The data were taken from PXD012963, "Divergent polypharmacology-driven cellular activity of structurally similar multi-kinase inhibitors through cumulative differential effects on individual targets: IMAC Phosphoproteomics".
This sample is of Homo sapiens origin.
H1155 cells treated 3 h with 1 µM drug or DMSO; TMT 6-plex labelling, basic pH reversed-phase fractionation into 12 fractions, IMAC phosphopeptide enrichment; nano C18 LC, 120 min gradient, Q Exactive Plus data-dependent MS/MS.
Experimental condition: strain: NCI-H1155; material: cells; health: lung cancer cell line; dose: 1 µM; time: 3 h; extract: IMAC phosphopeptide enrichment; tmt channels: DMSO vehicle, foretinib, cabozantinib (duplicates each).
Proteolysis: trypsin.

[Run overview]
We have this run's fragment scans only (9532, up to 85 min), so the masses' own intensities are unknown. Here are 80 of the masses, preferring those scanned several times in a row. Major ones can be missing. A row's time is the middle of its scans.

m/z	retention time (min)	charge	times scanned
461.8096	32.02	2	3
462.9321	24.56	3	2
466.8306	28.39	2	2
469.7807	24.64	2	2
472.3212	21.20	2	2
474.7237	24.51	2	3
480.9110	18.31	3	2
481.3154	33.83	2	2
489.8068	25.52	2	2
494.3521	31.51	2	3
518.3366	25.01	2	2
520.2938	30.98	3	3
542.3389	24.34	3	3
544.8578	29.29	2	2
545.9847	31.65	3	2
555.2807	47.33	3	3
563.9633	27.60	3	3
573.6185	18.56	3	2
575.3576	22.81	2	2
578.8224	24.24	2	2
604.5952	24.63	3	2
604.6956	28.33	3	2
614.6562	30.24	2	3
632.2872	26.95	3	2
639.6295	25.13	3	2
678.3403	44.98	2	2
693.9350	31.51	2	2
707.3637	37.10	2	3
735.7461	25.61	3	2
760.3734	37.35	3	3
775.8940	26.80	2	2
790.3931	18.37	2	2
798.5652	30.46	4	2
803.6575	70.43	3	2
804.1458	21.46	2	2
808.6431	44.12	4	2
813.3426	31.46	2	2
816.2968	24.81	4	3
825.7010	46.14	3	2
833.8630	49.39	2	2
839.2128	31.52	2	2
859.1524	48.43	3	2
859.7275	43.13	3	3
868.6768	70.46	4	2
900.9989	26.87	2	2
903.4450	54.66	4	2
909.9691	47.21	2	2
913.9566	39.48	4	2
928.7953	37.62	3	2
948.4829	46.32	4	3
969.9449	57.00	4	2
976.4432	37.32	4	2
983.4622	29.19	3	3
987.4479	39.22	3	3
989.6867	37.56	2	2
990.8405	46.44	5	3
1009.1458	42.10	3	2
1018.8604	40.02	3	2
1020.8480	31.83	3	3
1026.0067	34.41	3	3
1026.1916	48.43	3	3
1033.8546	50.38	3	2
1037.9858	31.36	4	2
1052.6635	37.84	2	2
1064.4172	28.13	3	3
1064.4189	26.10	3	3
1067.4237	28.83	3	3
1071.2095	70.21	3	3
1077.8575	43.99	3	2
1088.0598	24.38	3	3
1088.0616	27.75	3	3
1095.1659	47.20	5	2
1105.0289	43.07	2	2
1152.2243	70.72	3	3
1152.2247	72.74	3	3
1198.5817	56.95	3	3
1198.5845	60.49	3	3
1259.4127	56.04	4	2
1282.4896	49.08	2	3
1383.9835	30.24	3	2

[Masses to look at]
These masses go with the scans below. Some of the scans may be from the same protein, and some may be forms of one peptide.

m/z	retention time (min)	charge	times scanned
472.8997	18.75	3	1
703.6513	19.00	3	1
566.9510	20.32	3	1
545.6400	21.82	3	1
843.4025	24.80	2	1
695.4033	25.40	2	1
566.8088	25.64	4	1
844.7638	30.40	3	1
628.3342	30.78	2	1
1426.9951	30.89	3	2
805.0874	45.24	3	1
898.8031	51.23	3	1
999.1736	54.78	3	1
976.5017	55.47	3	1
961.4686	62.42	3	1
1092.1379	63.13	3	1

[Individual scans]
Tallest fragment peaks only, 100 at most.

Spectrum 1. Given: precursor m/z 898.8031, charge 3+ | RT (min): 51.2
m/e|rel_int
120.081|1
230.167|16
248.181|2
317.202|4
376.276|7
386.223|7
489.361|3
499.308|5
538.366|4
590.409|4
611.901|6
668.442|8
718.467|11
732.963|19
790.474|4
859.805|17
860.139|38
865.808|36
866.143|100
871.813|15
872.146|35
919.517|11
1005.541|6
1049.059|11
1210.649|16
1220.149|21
Ranking: {"[TMT6plex]-SS[Phospho]LSGDEEDELFK[TMT6plex]GATLK[TMT6plex] with an M+1 precursor": 0.95}
Protein: FK506-binding protein 15 (FKBP15, Q5T1M5)
Peak labels:
- Imm-F, 120.081
- b1, 317.202
- y1, 376.276
- b2-H3PO4, 386.223
- y2, 489.361
- b3-H3PO4, 499.308
- y6++, 538.366
- y3, 590.409
- y7++, 611.901
- y8++, 668.442
- y5, 718.467
- y9++, 732.963
- y10++, 790.474
- p-H3PO4+++, 865.808
- p-H3PO4+++ isotope, 866.143
- y12++, 919.517
- y14++, 1005.541
- y15++, 1049.059

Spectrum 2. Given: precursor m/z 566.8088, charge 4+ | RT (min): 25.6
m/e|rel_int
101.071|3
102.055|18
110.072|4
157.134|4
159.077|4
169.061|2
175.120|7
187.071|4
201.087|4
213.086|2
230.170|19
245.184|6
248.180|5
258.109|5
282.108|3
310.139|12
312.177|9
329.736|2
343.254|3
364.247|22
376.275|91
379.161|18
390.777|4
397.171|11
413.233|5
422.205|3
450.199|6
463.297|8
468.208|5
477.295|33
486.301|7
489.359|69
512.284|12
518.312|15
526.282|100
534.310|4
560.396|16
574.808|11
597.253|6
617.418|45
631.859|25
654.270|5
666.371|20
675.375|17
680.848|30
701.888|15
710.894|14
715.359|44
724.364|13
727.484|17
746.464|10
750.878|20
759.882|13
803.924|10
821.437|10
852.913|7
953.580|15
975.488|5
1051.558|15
Ranking: {"[TMT6plex]-K[TMT6plex]AS[Phospho]PEPPDSAEGALK[TMT6plex]": 0.99}
Protein: Probable E3 ubiquitin-protein ligase IRF2BPL (IRF2BPL, Q9H1B7)
Peak labels:
- Imm-E, 102.055
- int. SA, 159.077
- int. EG-H2O, 169.061
- int. EG, 187.071
- int. AE, 201.087
- int. PD, 213.086
- cleaved tag, 230.170
- y2++, 245.184
- int. AEG, 258.109
- int. PPD, 310.139
- b2++, 329.736
- b3-H3PO4++, 364.247
- y1, 376.275
- int. PPDS, 397.171
- b3++, 413.233
- int. PPDSA, 468.208
- b5-H3PO4++, 477.295
- y2, 489.359
- b5++, 526.282
- y3, 560.396
- b6++, 574.808
- int. PPDSAE, 597.253
- y4, 617.418
- b8-H3PO4++, 631.859
- b9-H3PO4++, 675.375
- b8++, 680.848
- b10-H3PO4++, 710.894
- b9-H2O++, 715.359
- b9++, 724.364
- b3-H3PO4, 727.484
- y5, 746.464
- b10-H2O++, 750.878
- b10++, 759.882
- b12-H3PO4++, 803.924
- b12++, 852.913
- b5-H3PO4, 953.580
- b5, 1051.558

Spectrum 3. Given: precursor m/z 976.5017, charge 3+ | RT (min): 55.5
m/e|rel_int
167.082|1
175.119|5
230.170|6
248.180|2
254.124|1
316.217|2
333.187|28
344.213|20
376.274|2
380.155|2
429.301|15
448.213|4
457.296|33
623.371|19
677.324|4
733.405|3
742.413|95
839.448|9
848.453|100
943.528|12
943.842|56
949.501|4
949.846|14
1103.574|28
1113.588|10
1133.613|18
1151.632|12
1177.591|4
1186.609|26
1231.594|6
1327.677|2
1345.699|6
Ranking: {"[TMT6plex]-NIPS[Phospho]PGQLDPDTRIPVINLEDGTR with an M+1 precursor": 0.90}
Protein: Chromodomain-helicase-DNA-binding protein 7 (CHD7, Q9P2D1)
Peak labels:
- y1, 175.119
- cleaved tag, 230.170
- a1, 316.217
- y3, 333.187
- b1, 344.213
- a2, 429.301
- y4, 448.213
- b2, 457.296
- b4-H3PO4, 623.371
- y13-H2O++, 733.405
- y13++, 742.413
- y15-H2O++, 839.448
- y15++, 848.453
- y20++, 1103.574
- y10, 1113.588
- b9-H3PO4, 1133.613
- y22-H3PO4++, 1186.609
- b9, 1231.594
- b11-H3PO4, 1345.699

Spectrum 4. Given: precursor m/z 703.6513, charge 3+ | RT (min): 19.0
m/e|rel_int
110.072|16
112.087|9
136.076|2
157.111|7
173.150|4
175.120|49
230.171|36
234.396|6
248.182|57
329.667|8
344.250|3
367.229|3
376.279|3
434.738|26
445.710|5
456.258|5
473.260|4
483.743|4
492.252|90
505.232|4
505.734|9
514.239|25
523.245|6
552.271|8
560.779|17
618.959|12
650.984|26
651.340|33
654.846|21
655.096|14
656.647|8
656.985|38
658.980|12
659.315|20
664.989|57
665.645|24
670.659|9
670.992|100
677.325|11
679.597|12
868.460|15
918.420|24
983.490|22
Ranking: {"[TMT6plex]-HRVMDDHYS[Phospho]PDRDR with an M+1 precursor": 0.70}
Protein: Regulating synaptic membrane exocytosis protein 2 (RIMS2, Q9UQ26), if the peptide is right
Peak labels:
- Imm-H, 110.072
- Imm-R-NH3, 112.087
- Imm-Y, 136.076
- y1, 175.120
- cleaved tag, 230.171
- y5++, 329.667
- b1, 367.229
- b5++, 434.738
- y7-H3PO4++, 445.710
- b6-NH3++, 483.743
- b6++, 492.252
- y8-H3PO4++, 514.239
- b7-NH3++, 552.271
- b7++, 560.779
- p-H3PO4+++, 670.659
- p-H3PO4+++ isotope, 670.992
- b5, 868.460
- b13-H3PO4++, 918.420
- b6, 983.490

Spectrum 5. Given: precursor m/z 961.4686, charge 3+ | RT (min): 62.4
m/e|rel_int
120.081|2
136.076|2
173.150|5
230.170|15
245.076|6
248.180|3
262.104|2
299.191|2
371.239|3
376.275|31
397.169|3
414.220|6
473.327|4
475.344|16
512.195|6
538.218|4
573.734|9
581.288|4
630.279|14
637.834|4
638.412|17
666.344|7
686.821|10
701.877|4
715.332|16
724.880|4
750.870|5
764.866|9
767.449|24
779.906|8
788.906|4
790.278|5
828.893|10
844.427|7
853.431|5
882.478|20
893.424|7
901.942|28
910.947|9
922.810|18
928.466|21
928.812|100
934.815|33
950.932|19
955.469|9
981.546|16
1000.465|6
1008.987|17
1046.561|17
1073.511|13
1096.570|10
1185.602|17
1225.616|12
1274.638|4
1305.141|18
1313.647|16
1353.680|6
Ranking: {"[TMT6plex]-S[Phospho]DYDREALLGVQEDVDEYVK[TMT6plex] with an M+1 precursor": 0.99}
Protein: Reticulocalbin-2 (RCN2, Q14257)
Peak labels:
- Imm-Y, 136.076
- cleaved tag, 230.170
- int. ED, 245.076
- y1, 376.275
- b1, 397.169
- b2-H3PO4, 414.220
- y2, 475.344
- b2, 512.195
- b6++, 538.218
- b7++, 573.734
- b8-H3PO4++, 581.288
- b8++, 630.279
- b9-H3PO4++, 637.834
- y3, 638.412
- b10-H3PO4++, 666.344
- b9++, 686.821
- b10++, 715.332
- b11++, 764.866
- y4, 767.449
- b12-H3PO4++, 779.906
- b12++, 828.893
- b13-H3PO4++, 844.427
- y5, 882.478
- b13++, 893.424
- b14-H3PO4++, 901.942
- b14++, 950.932
- p-NH3+++, 955.469
- y6, 981.546
- b15++, 1000.465
- b16-H3PO4++, 1008.987
- y16++, 1046.561
- b17-H3PO4++, 1073.511
- y7, 1096.570
- y18++, 1185.602
- y8, 1225.616
- y9, 1353.680

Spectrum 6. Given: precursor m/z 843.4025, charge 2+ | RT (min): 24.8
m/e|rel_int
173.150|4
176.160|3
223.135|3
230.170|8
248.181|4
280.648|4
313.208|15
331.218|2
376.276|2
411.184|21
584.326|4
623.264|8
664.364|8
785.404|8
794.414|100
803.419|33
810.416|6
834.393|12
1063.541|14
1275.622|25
Ranking: {"[TMT6plex]-T[Phospho]PDGNLDQC[Carbamidomethyl]K[TMT6plex]": 0.90}
Protein: High affinity cationic amino acid transporter 1 (SLC7A1, P30825)
Peak labels:
- cleaved tag, 230.170
- y1, 376.276
- b1, 411.184
- b3, 623.264
- y3, 664.364
- p-H3PO4++, 794.414
- p-H2O++, 834.393
- y7, 1063.541
- y9, 1275.622

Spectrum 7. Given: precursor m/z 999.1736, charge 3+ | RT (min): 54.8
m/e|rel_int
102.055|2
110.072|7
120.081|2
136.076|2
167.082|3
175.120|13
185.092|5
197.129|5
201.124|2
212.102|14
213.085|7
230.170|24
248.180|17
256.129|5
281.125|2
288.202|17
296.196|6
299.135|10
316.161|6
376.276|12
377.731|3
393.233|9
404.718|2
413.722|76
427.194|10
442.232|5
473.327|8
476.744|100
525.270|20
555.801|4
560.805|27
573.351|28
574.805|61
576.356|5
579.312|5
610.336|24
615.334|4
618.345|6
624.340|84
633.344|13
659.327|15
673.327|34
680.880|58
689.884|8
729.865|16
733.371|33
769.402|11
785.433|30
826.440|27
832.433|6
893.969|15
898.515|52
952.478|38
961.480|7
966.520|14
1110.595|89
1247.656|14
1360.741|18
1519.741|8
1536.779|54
Ranking: {"[TMT6plex]-GRGGPGDGS[Phospho]PVVLPNSQPDLPDVWLR with an M+1 precursor": 0.99}
Protein: Protein dispatched homolog 2 (DISP2, A7MBM2)
Peak labels:
- y1, 175.120
- int. PD-CO, 185.092
- int. PV, 197.129
- int. PN, 212.102
- int. PD, 213.085
- cleaved tag, 230.170
- int. PNS-H2O, 281.125
- y2, 288.202
- int. PVV, 296.196
- int. PNS, 299.135
- b7-H2O++, 404.718
- b7++, 413.722
- int. PNSQ, 427.194
- b8++, 442.232
- b9-H3PO4++, 476.744
- b10-H3PO4++, 525.270
- y9++, 555.801
- y4, 573.351
- b11-H3PO4++, 574.805
- b12-H3PO4++, 624.340
- b12++, 673.327
- b13-H3PO4++, 680.880
- b13++, 729.865
- y6, 785.433
- b7, 826.440
- b17-H3PO4++, 893.969
- y7, 898.515
- b9-H3PO4, 952.478
- y9, 1110.595
- b13-H3PO4, 1360.741
- y13-NH3, 1519.741
- y13, 1536.779

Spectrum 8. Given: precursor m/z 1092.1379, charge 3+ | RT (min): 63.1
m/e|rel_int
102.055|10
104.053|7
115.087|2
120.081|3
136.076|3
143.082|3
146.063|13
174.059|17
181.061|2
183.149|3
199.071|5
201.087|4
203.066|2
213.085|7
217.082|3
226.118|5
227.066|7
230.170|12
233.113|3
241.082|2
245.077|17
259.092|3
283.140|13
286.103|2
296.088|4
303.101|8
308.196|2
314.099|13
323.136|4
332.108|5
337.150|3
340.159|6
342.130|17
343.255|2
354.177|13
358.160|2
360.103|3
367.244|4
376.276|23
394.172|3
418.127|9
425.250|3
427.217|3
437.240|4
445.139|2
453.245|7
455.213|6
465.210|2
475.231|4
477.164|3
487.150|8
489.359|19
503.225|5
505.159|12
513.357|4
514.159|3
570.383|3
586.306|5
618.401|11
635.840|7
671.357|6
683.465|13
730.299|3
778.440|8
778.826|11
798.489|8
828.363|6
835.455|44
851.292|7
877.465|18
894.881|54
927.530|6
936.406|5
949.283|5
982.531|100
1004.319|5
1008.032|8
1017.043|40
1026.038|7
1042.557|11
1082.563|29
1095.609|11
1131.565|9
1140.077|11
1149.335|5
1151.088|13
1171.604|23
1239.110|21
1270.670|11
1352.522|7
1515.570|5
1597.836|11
Ranking: {"[Acetyl]-MEDSMDM[Oxidation]DMS[Phospho]PLRPQNYLFGC[Carbamidomethyl]ELK[TMT6plex]": 0.60, "[Acetyl]-MEDSM[Oxidation]DMDMS[Phospho]PLRPQNYLFGC[Carbamidomethyl]ELK[TMT6plex]": 0.40}
Protein: Nucleophosmin (NPM1, P06748)
Peak labels for the leading candidate:
- Imm-E, 102.055
- Imm-M, 104.053
- Imm-F, 120.081
- Imm-Y, 136.076
- a1, 146.063
- b1, 174.059
- int. DS, 203.066
- int. ED-CO, 217.082
- int. PQ, 226.118
- int. ED-H2O, 227.066
- cleaved tag, 230.170
- int. ED, 245.077
- b2, 303.101
- int. EDS-H2O, 314.099
- int. EDS, 332.108
- int. PQN, 340.159
- int. PLR, 367.244
- y1, 376.276
- b3, 418.127
- a4, 477.164
- b4-H2O, 487.150
- y2, 489.359
- int. PQNY, 503.225
- b4, 505.159
- y3, 618.401
- y4, 778.440
- y5, 835.455
- y12++, 877.465
- y6, 982.531
- y15-H3PO4++, 1017.043
- y16-H3PO4++, 1082.563
- y7, 1095.609
- y16++, 1131.565
- y17-H3PO4++, 1140.077
- y11, 1597.836

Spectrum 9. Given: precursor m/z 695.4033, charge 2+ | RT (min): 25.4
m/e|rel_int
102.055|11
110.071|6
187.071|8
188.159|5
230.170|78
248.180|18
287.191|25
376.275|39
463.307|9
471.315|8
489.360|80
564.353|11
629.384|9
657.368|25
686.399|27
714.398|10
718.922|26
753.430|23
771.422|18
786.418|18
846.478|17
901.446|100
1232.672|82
Ranking: {"[TMT6plex]-GPSSVEDIK[TMT6plex]": 0.99}
Protein: Nucleophosmin (NPM1, P06748)
Peak labels:
- Imm-E, 102.055
- cleaved tag, 230.170
- b1, 287.191
- y1, 376.275
- y2, 489.360
- p-H2O++, 686.399
- b6, 786.418
- b7, 901.446

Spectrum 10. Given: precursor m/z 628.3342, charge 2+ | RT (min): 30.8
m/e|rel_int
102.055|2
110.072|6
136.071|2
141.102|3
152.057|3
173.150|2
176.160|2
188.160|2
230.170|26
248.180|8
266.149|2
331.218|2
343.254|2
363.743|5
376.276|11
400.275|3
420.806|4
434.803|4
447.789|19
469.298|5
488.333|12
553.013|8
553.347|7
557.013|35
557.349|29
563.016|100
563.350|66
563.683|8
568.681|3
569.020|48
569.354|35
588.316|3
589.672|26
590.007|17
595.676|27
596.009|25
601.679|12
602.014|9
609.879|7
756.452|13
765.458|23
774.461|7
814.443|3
Ranking: unknown

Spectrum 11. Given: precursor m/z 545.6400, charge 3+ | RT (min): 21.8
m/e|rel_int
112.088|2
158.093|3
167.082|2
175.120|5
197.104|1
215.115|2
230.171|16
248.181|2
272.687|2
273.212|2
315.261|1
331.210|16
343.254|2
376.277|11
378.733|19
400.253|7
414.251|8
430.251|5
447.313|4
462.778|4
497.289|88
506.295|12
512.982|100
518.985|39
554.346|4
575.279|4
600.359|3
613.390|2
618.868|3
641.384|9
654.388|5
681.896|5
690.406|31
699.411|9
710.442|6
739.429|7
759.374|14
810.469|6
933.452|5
Ranking: {"[TMT6plex]-AELGRAPS[Phospho]PAK[TMT6plex]": 0.99}
Protein: Homeobox protein Nkx-2.5 (NKX2-5, P52952)
Peak labels:
- Imm-R-NH3, 112.088
- cleaved tag, 230.171
- y3++, 272.687
- a1, 273.212
- y1, 376.277
- b5++, 378.733
- b6++, 414.251
- b2, 430.251
- y2, 447.313
- b7++, 462.778
- b8-H3PO4++, 497.289
- p-H3PO4+++, 512.982
- y9-H3PO4++, 554.346
- b4, 600.359
- y4-H3PO4, 613.390
- y10-H3PO4++, 618.868
- y5-H3PO4, 710.442
- b5-NH3, 739.429
- b6-NH3, 810.469

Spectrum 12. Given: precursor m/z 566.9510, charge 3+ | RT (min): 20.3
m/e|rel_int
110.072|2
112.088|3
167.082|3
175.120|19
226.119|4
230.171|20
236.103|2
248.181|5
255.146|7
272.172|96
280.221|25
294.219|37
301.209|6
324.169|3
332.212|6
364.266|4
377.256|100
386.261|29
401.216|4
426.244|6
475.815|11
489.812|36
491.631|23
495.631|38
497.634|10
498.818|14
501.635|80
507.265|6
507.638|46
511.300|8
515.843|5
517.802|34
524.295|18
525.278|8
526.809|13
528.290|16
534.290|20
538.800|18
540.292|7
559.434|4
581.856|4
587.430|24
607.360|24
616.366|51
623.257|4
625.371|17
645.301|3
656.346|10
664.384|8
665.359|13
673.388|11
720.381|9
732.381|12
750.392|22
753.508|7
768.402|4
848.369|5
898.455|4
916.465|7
Ranking: {"[TMT6plex]-K[TMT6plex]PS[Phospho]PQPSS[Phospho]PR": 0.98}
Protein: Cyclin-K (CCNK, O75909)
Peak labels:
- Imm-R-NH3, 112.088
- y1, 175.120
- int. PQ, 226.119
- cleaved tag, 230.171
- y2-NH3, 255.146
- y2, 272.172
- b1++, 294.219
- b3-H3PO4++, 377.256
- b3++, 426.244
- b5-H3PO4++, 489.812
- y5-H3PO4, 525.278
- p-H3PO4+++, 534.290
- b5++, 538.800
- a1, 559.434
- b7-H3PO4++, 581.856
- b1, 587.430
- y5, 623.257
- b8-H3PO4++, 665.359
- y7-H3PO4, 750.392
- b3-H3PO4, 753.508
- y7, 848.369

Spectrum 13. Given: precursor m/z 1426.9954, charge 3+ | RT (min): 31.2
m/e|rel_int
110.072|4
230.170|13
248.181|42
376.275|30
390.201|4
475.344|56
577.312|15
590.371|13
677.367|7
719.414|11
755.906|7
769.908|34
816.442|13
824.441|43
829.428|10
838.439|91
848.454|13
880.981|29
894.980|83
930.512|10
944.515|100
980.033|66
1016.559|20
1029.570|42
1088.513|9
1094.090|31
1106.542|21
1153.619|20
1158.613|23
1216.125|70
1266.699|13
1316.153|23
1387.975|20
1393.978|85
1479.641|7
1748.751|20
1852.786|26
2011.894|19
Ranking: none found

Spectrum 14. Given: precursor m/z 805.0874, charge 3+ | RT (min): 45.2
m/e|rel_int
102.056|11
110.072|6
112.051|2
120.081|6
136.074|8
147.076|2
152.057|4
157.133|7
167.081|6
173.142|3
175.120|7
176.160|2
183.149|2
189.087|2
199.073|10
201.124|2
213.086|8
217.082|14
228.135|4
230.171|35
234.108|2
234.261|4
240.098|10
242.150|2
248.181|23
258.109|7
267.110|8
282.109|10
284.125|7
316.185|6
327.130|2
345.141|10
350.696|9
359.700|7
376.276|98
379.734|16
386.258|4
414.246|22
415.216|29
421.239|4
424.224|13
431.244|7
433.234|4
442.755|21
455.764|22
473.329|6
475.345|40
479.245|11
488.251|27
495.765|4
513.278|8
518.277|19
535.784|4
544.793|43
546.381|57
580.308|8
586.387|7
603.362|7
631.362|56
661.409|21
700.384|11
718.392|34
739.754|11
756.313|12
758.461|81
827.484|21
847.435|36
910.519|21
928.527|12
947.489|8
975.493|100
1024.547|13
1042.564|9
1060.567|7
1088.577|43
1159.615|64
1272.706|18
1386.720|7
Ranking: {"[TMT6plex]-SNSLSEQLAINTS[Phospho]PDAVK[TMT6plex] with an M+1 precursor": 0.99}
Protein: FK506-binding protein 15 (FKBP15, Q5T1M5)
Peak labels:
- Imm-E, 102.056
- int. SE-CO, 189.087
- int. SE-H2O, 199.073
- int. SL, 201.124
- int. PD, 213.086
- int. SE, 217.082
- int. IN, 228.135
- cleaved tag, 230.171
- int. EQ-H2O, 240.098
- int. QL, 242.150
- int. EQ, 258.109
- int. PDA, 284.125
- int. SEQ-H2O, 327.130
- int. SEQ, 345.141
- y1, 376.276
- y5++, 379.734
- y6-H3PO4++, 414.246
- b2, 431.244
- y2, 475.345
- b3, 518.277
- y3, 546.381
- a4, 603.362
- b4, 631.362
- y4, 661.409
- b5-H2O, 700.384
- b5, 718.392
- y5, 758.461
- y6-H3PO4, 827.484
- b6, 847.435
- y7-H3PO4, 928.527
- b7, 975.493
- y8-H3PO4, 1042.564
- b8, 1088.577
- b9, 1159.615
- b10, 1272.706

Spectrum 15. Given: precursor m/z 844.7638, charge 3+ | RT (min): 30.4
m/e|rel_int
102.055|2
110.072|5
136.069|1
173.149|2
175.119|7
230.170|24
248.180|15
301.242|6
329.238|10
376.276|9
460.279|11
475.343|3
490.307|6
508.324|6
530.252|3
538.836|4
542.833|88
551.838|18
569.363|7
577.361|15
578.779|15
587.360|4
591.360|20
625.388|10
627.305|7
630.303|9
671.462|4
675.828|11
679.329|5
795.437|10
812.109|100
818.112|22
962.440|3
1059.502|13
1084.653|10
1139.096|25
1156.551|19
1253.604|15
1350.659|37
Ranking: {"[TMT6plex]-VMPTK[TMT6plex]S[Phospho]PPPPGGGNLGMNSR": 0.90}
Protein: Myocyte-specific enhancer factor 2A (MEF2A, Q02078)
Peak labels:
- y1, 175.119
- cleaved tag, 230.170
- a1, 301.242
- b1, 329.238
- b2, 460.279
- b5++, 508.324
- y11++, 530.252
- b6-H3PO4++, 542.833
- y12++, 578.779
- b7-H3PO4++, 591.360
- y13++, 627.305
- y14++, 675.828
- p-H3PO4+++, 812.109
- y10, 962.440
- y11, 1059.502
- b6-H3PO4, 1084.653
- y12, 1156.551
- y13, 1253.604
- y14, 1350.659

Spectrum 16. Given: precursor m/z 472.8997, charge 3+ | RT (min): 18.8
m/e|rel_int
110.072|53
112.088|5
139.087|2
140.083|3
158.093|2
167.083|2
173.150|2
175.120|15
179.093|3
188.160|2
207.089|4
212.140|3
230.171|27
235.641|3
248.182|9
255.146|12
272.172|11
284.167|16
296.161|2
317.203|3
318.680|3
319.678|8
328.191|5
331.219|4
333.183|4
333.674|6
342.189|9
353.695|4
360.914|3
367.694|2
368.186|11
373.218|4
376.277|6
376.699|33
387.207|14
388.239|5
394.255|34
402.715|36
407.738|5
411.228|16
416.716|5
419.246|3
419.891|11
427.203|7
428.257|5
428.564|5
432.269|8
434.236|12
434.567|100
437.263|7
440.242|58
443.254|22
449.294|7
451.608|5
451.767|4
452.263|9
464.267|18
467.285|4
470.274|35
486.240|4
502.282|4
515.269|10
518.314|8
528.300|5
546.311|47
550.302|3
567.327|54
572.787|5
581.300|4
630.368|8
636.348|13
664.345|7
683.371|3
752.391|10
Ranking: {"[TMT6plex]-TTNHS[Phospho]PPTPR": 0.99}
Protein: Regulating synaptic membrane exocytosis protein 2 (RIMS2, Q9UQ26)
Peak labels:
- Imm-H, 110.072
- Imm-R-NH3, 112.088
- y1-NH3, 158.093
- y1, 175.120
- cleaved tag, 230.171
- y4++, 235.641
- y2-NH3, 255.146
- y2, 272.172
- y5++, 284.167
- int. PPT, 296.161
- y6-H3PO4++, 318.680
- b1, 331.219
- b4-H2O++, 333.183
- b4-NH3++, 333.674
- b4++, 342.189
- y3, 373.218
- b5-H3PO4++, 376.699
- y7-H3PO4++, 387.207
- b2, 432.269
- p-H3PO4+++, 440.242
- y4-H2O, 452.263
- y4, 470.274
- a3, 518.314
- b3-H2O, 528.300
- b3, 546.311
- y5-NH3, 550.302
- y5, 567.327
- y6-H3PO4, 636.348
- b4, 683.371
- b5-H3PO4, 752.391

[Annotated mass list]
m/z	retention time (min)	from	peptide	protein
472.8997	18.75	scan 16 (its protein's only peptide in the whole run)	[TMT6plex]-TTNHS[Phospho]PPTPR	RIMS2 (rests on one peptide)
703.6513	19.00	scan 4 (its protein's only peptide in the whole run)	[TMT6plex]-HRVMDDHYS[Phospho]PDRDR with an M+1 precursor (uncertain)	RIMS2, if the peptide is right (rests on one peptide)
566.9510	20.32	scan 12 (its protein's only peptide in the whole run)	[TMT6plex]-K[TMT6plex]PS[Phospho]PQPSS[Phospho]PR	CCNK (rests on one peptide)
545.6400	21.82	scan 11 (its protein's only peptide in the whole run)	[TMT6plex]-AELGRAPS[Phospho]PAK[TMT6plex]	NKX2-5 (rests on one peptide)
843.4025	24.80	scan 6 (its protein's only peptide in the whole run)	[TMT6plex]-T[Phospho]PDGNLDQC[Carbamidomethyl]K[TMT6plex]	SLC7A1 (rests on one peptide)
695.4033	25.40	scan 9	[TMT6plex]-GPSSVEDIK[TMT6plex]	NPM1
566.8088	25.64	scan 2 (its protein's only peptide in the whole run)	[TMT6plex]-K[TMT6plex]AS[Phospho]PEPPDSAEGALK[TMT6plex]	IRF2BPL (rests on one peptide)
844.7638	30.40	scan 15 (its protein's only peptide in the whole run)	[TMT6plex]-VMPTK[TMT6plex]S[Phospho]PPPPGGGNLGMNSR	MEF2A (rests on one peptide)
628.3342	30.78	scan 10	unlabelled	-
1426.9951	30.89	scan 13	unlabelled	-
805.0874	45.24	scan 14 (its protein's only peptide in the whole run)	[TMT6plex]-SNSLSEQLAINTS[Phospho]PDAVK[TMT6plex] with an M+1 precursor	FKBP15 (rests on one peptide)
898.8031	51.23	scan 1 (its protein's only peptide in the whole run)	[TMT6plex]-SS[Phospho]LSGDEEDELFK[TMT6plex]GATLK[TMT6plex] with an M+1 precursor	FKBP15 (rests on one peptide)
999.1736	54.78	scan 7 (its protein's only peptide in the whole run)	[TMT6plex]-GRGGPGDGS[Phospho]PVVLPNSQPDLPDVWLR with an M+1 precursor	DISP2 (rests on one peptide)
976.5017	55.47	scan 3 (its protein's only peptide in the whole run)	[TMT6plex]-NIPS[Phospho]PGQLDPDTRIPVINLEDGTR with an M+1 precursor	CHD7 (rests on one peptide)
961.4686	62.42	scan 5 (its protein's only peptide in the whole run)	[TMT6plex]-S[Phospho]DYDREALLGVQEDVDEYVK[TMT6plex] with an M+1 precursor	RCN2 (rests on one peptide)
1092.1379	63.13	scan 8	[Acetyl]-MEDSMDM[Oxidation]DMS[Phospho]PLRPQNYLFGC[Carbamidomethyl]ELK[TMT6plex] (site uncertain)	NPM1

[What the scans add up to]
- Scans 1 and 14: 2 peptides of FK506-binding protein 15 (FKBP15, Q5T1M5). These scans cover residues 344-361 and 1161-1178 of its 1219 residues.
- Scans 8 and 9: 2 peptides of Nucleophosmin (NPM1, P06748). These scans cover residues 1-24 and 240-248 of its 294 residues.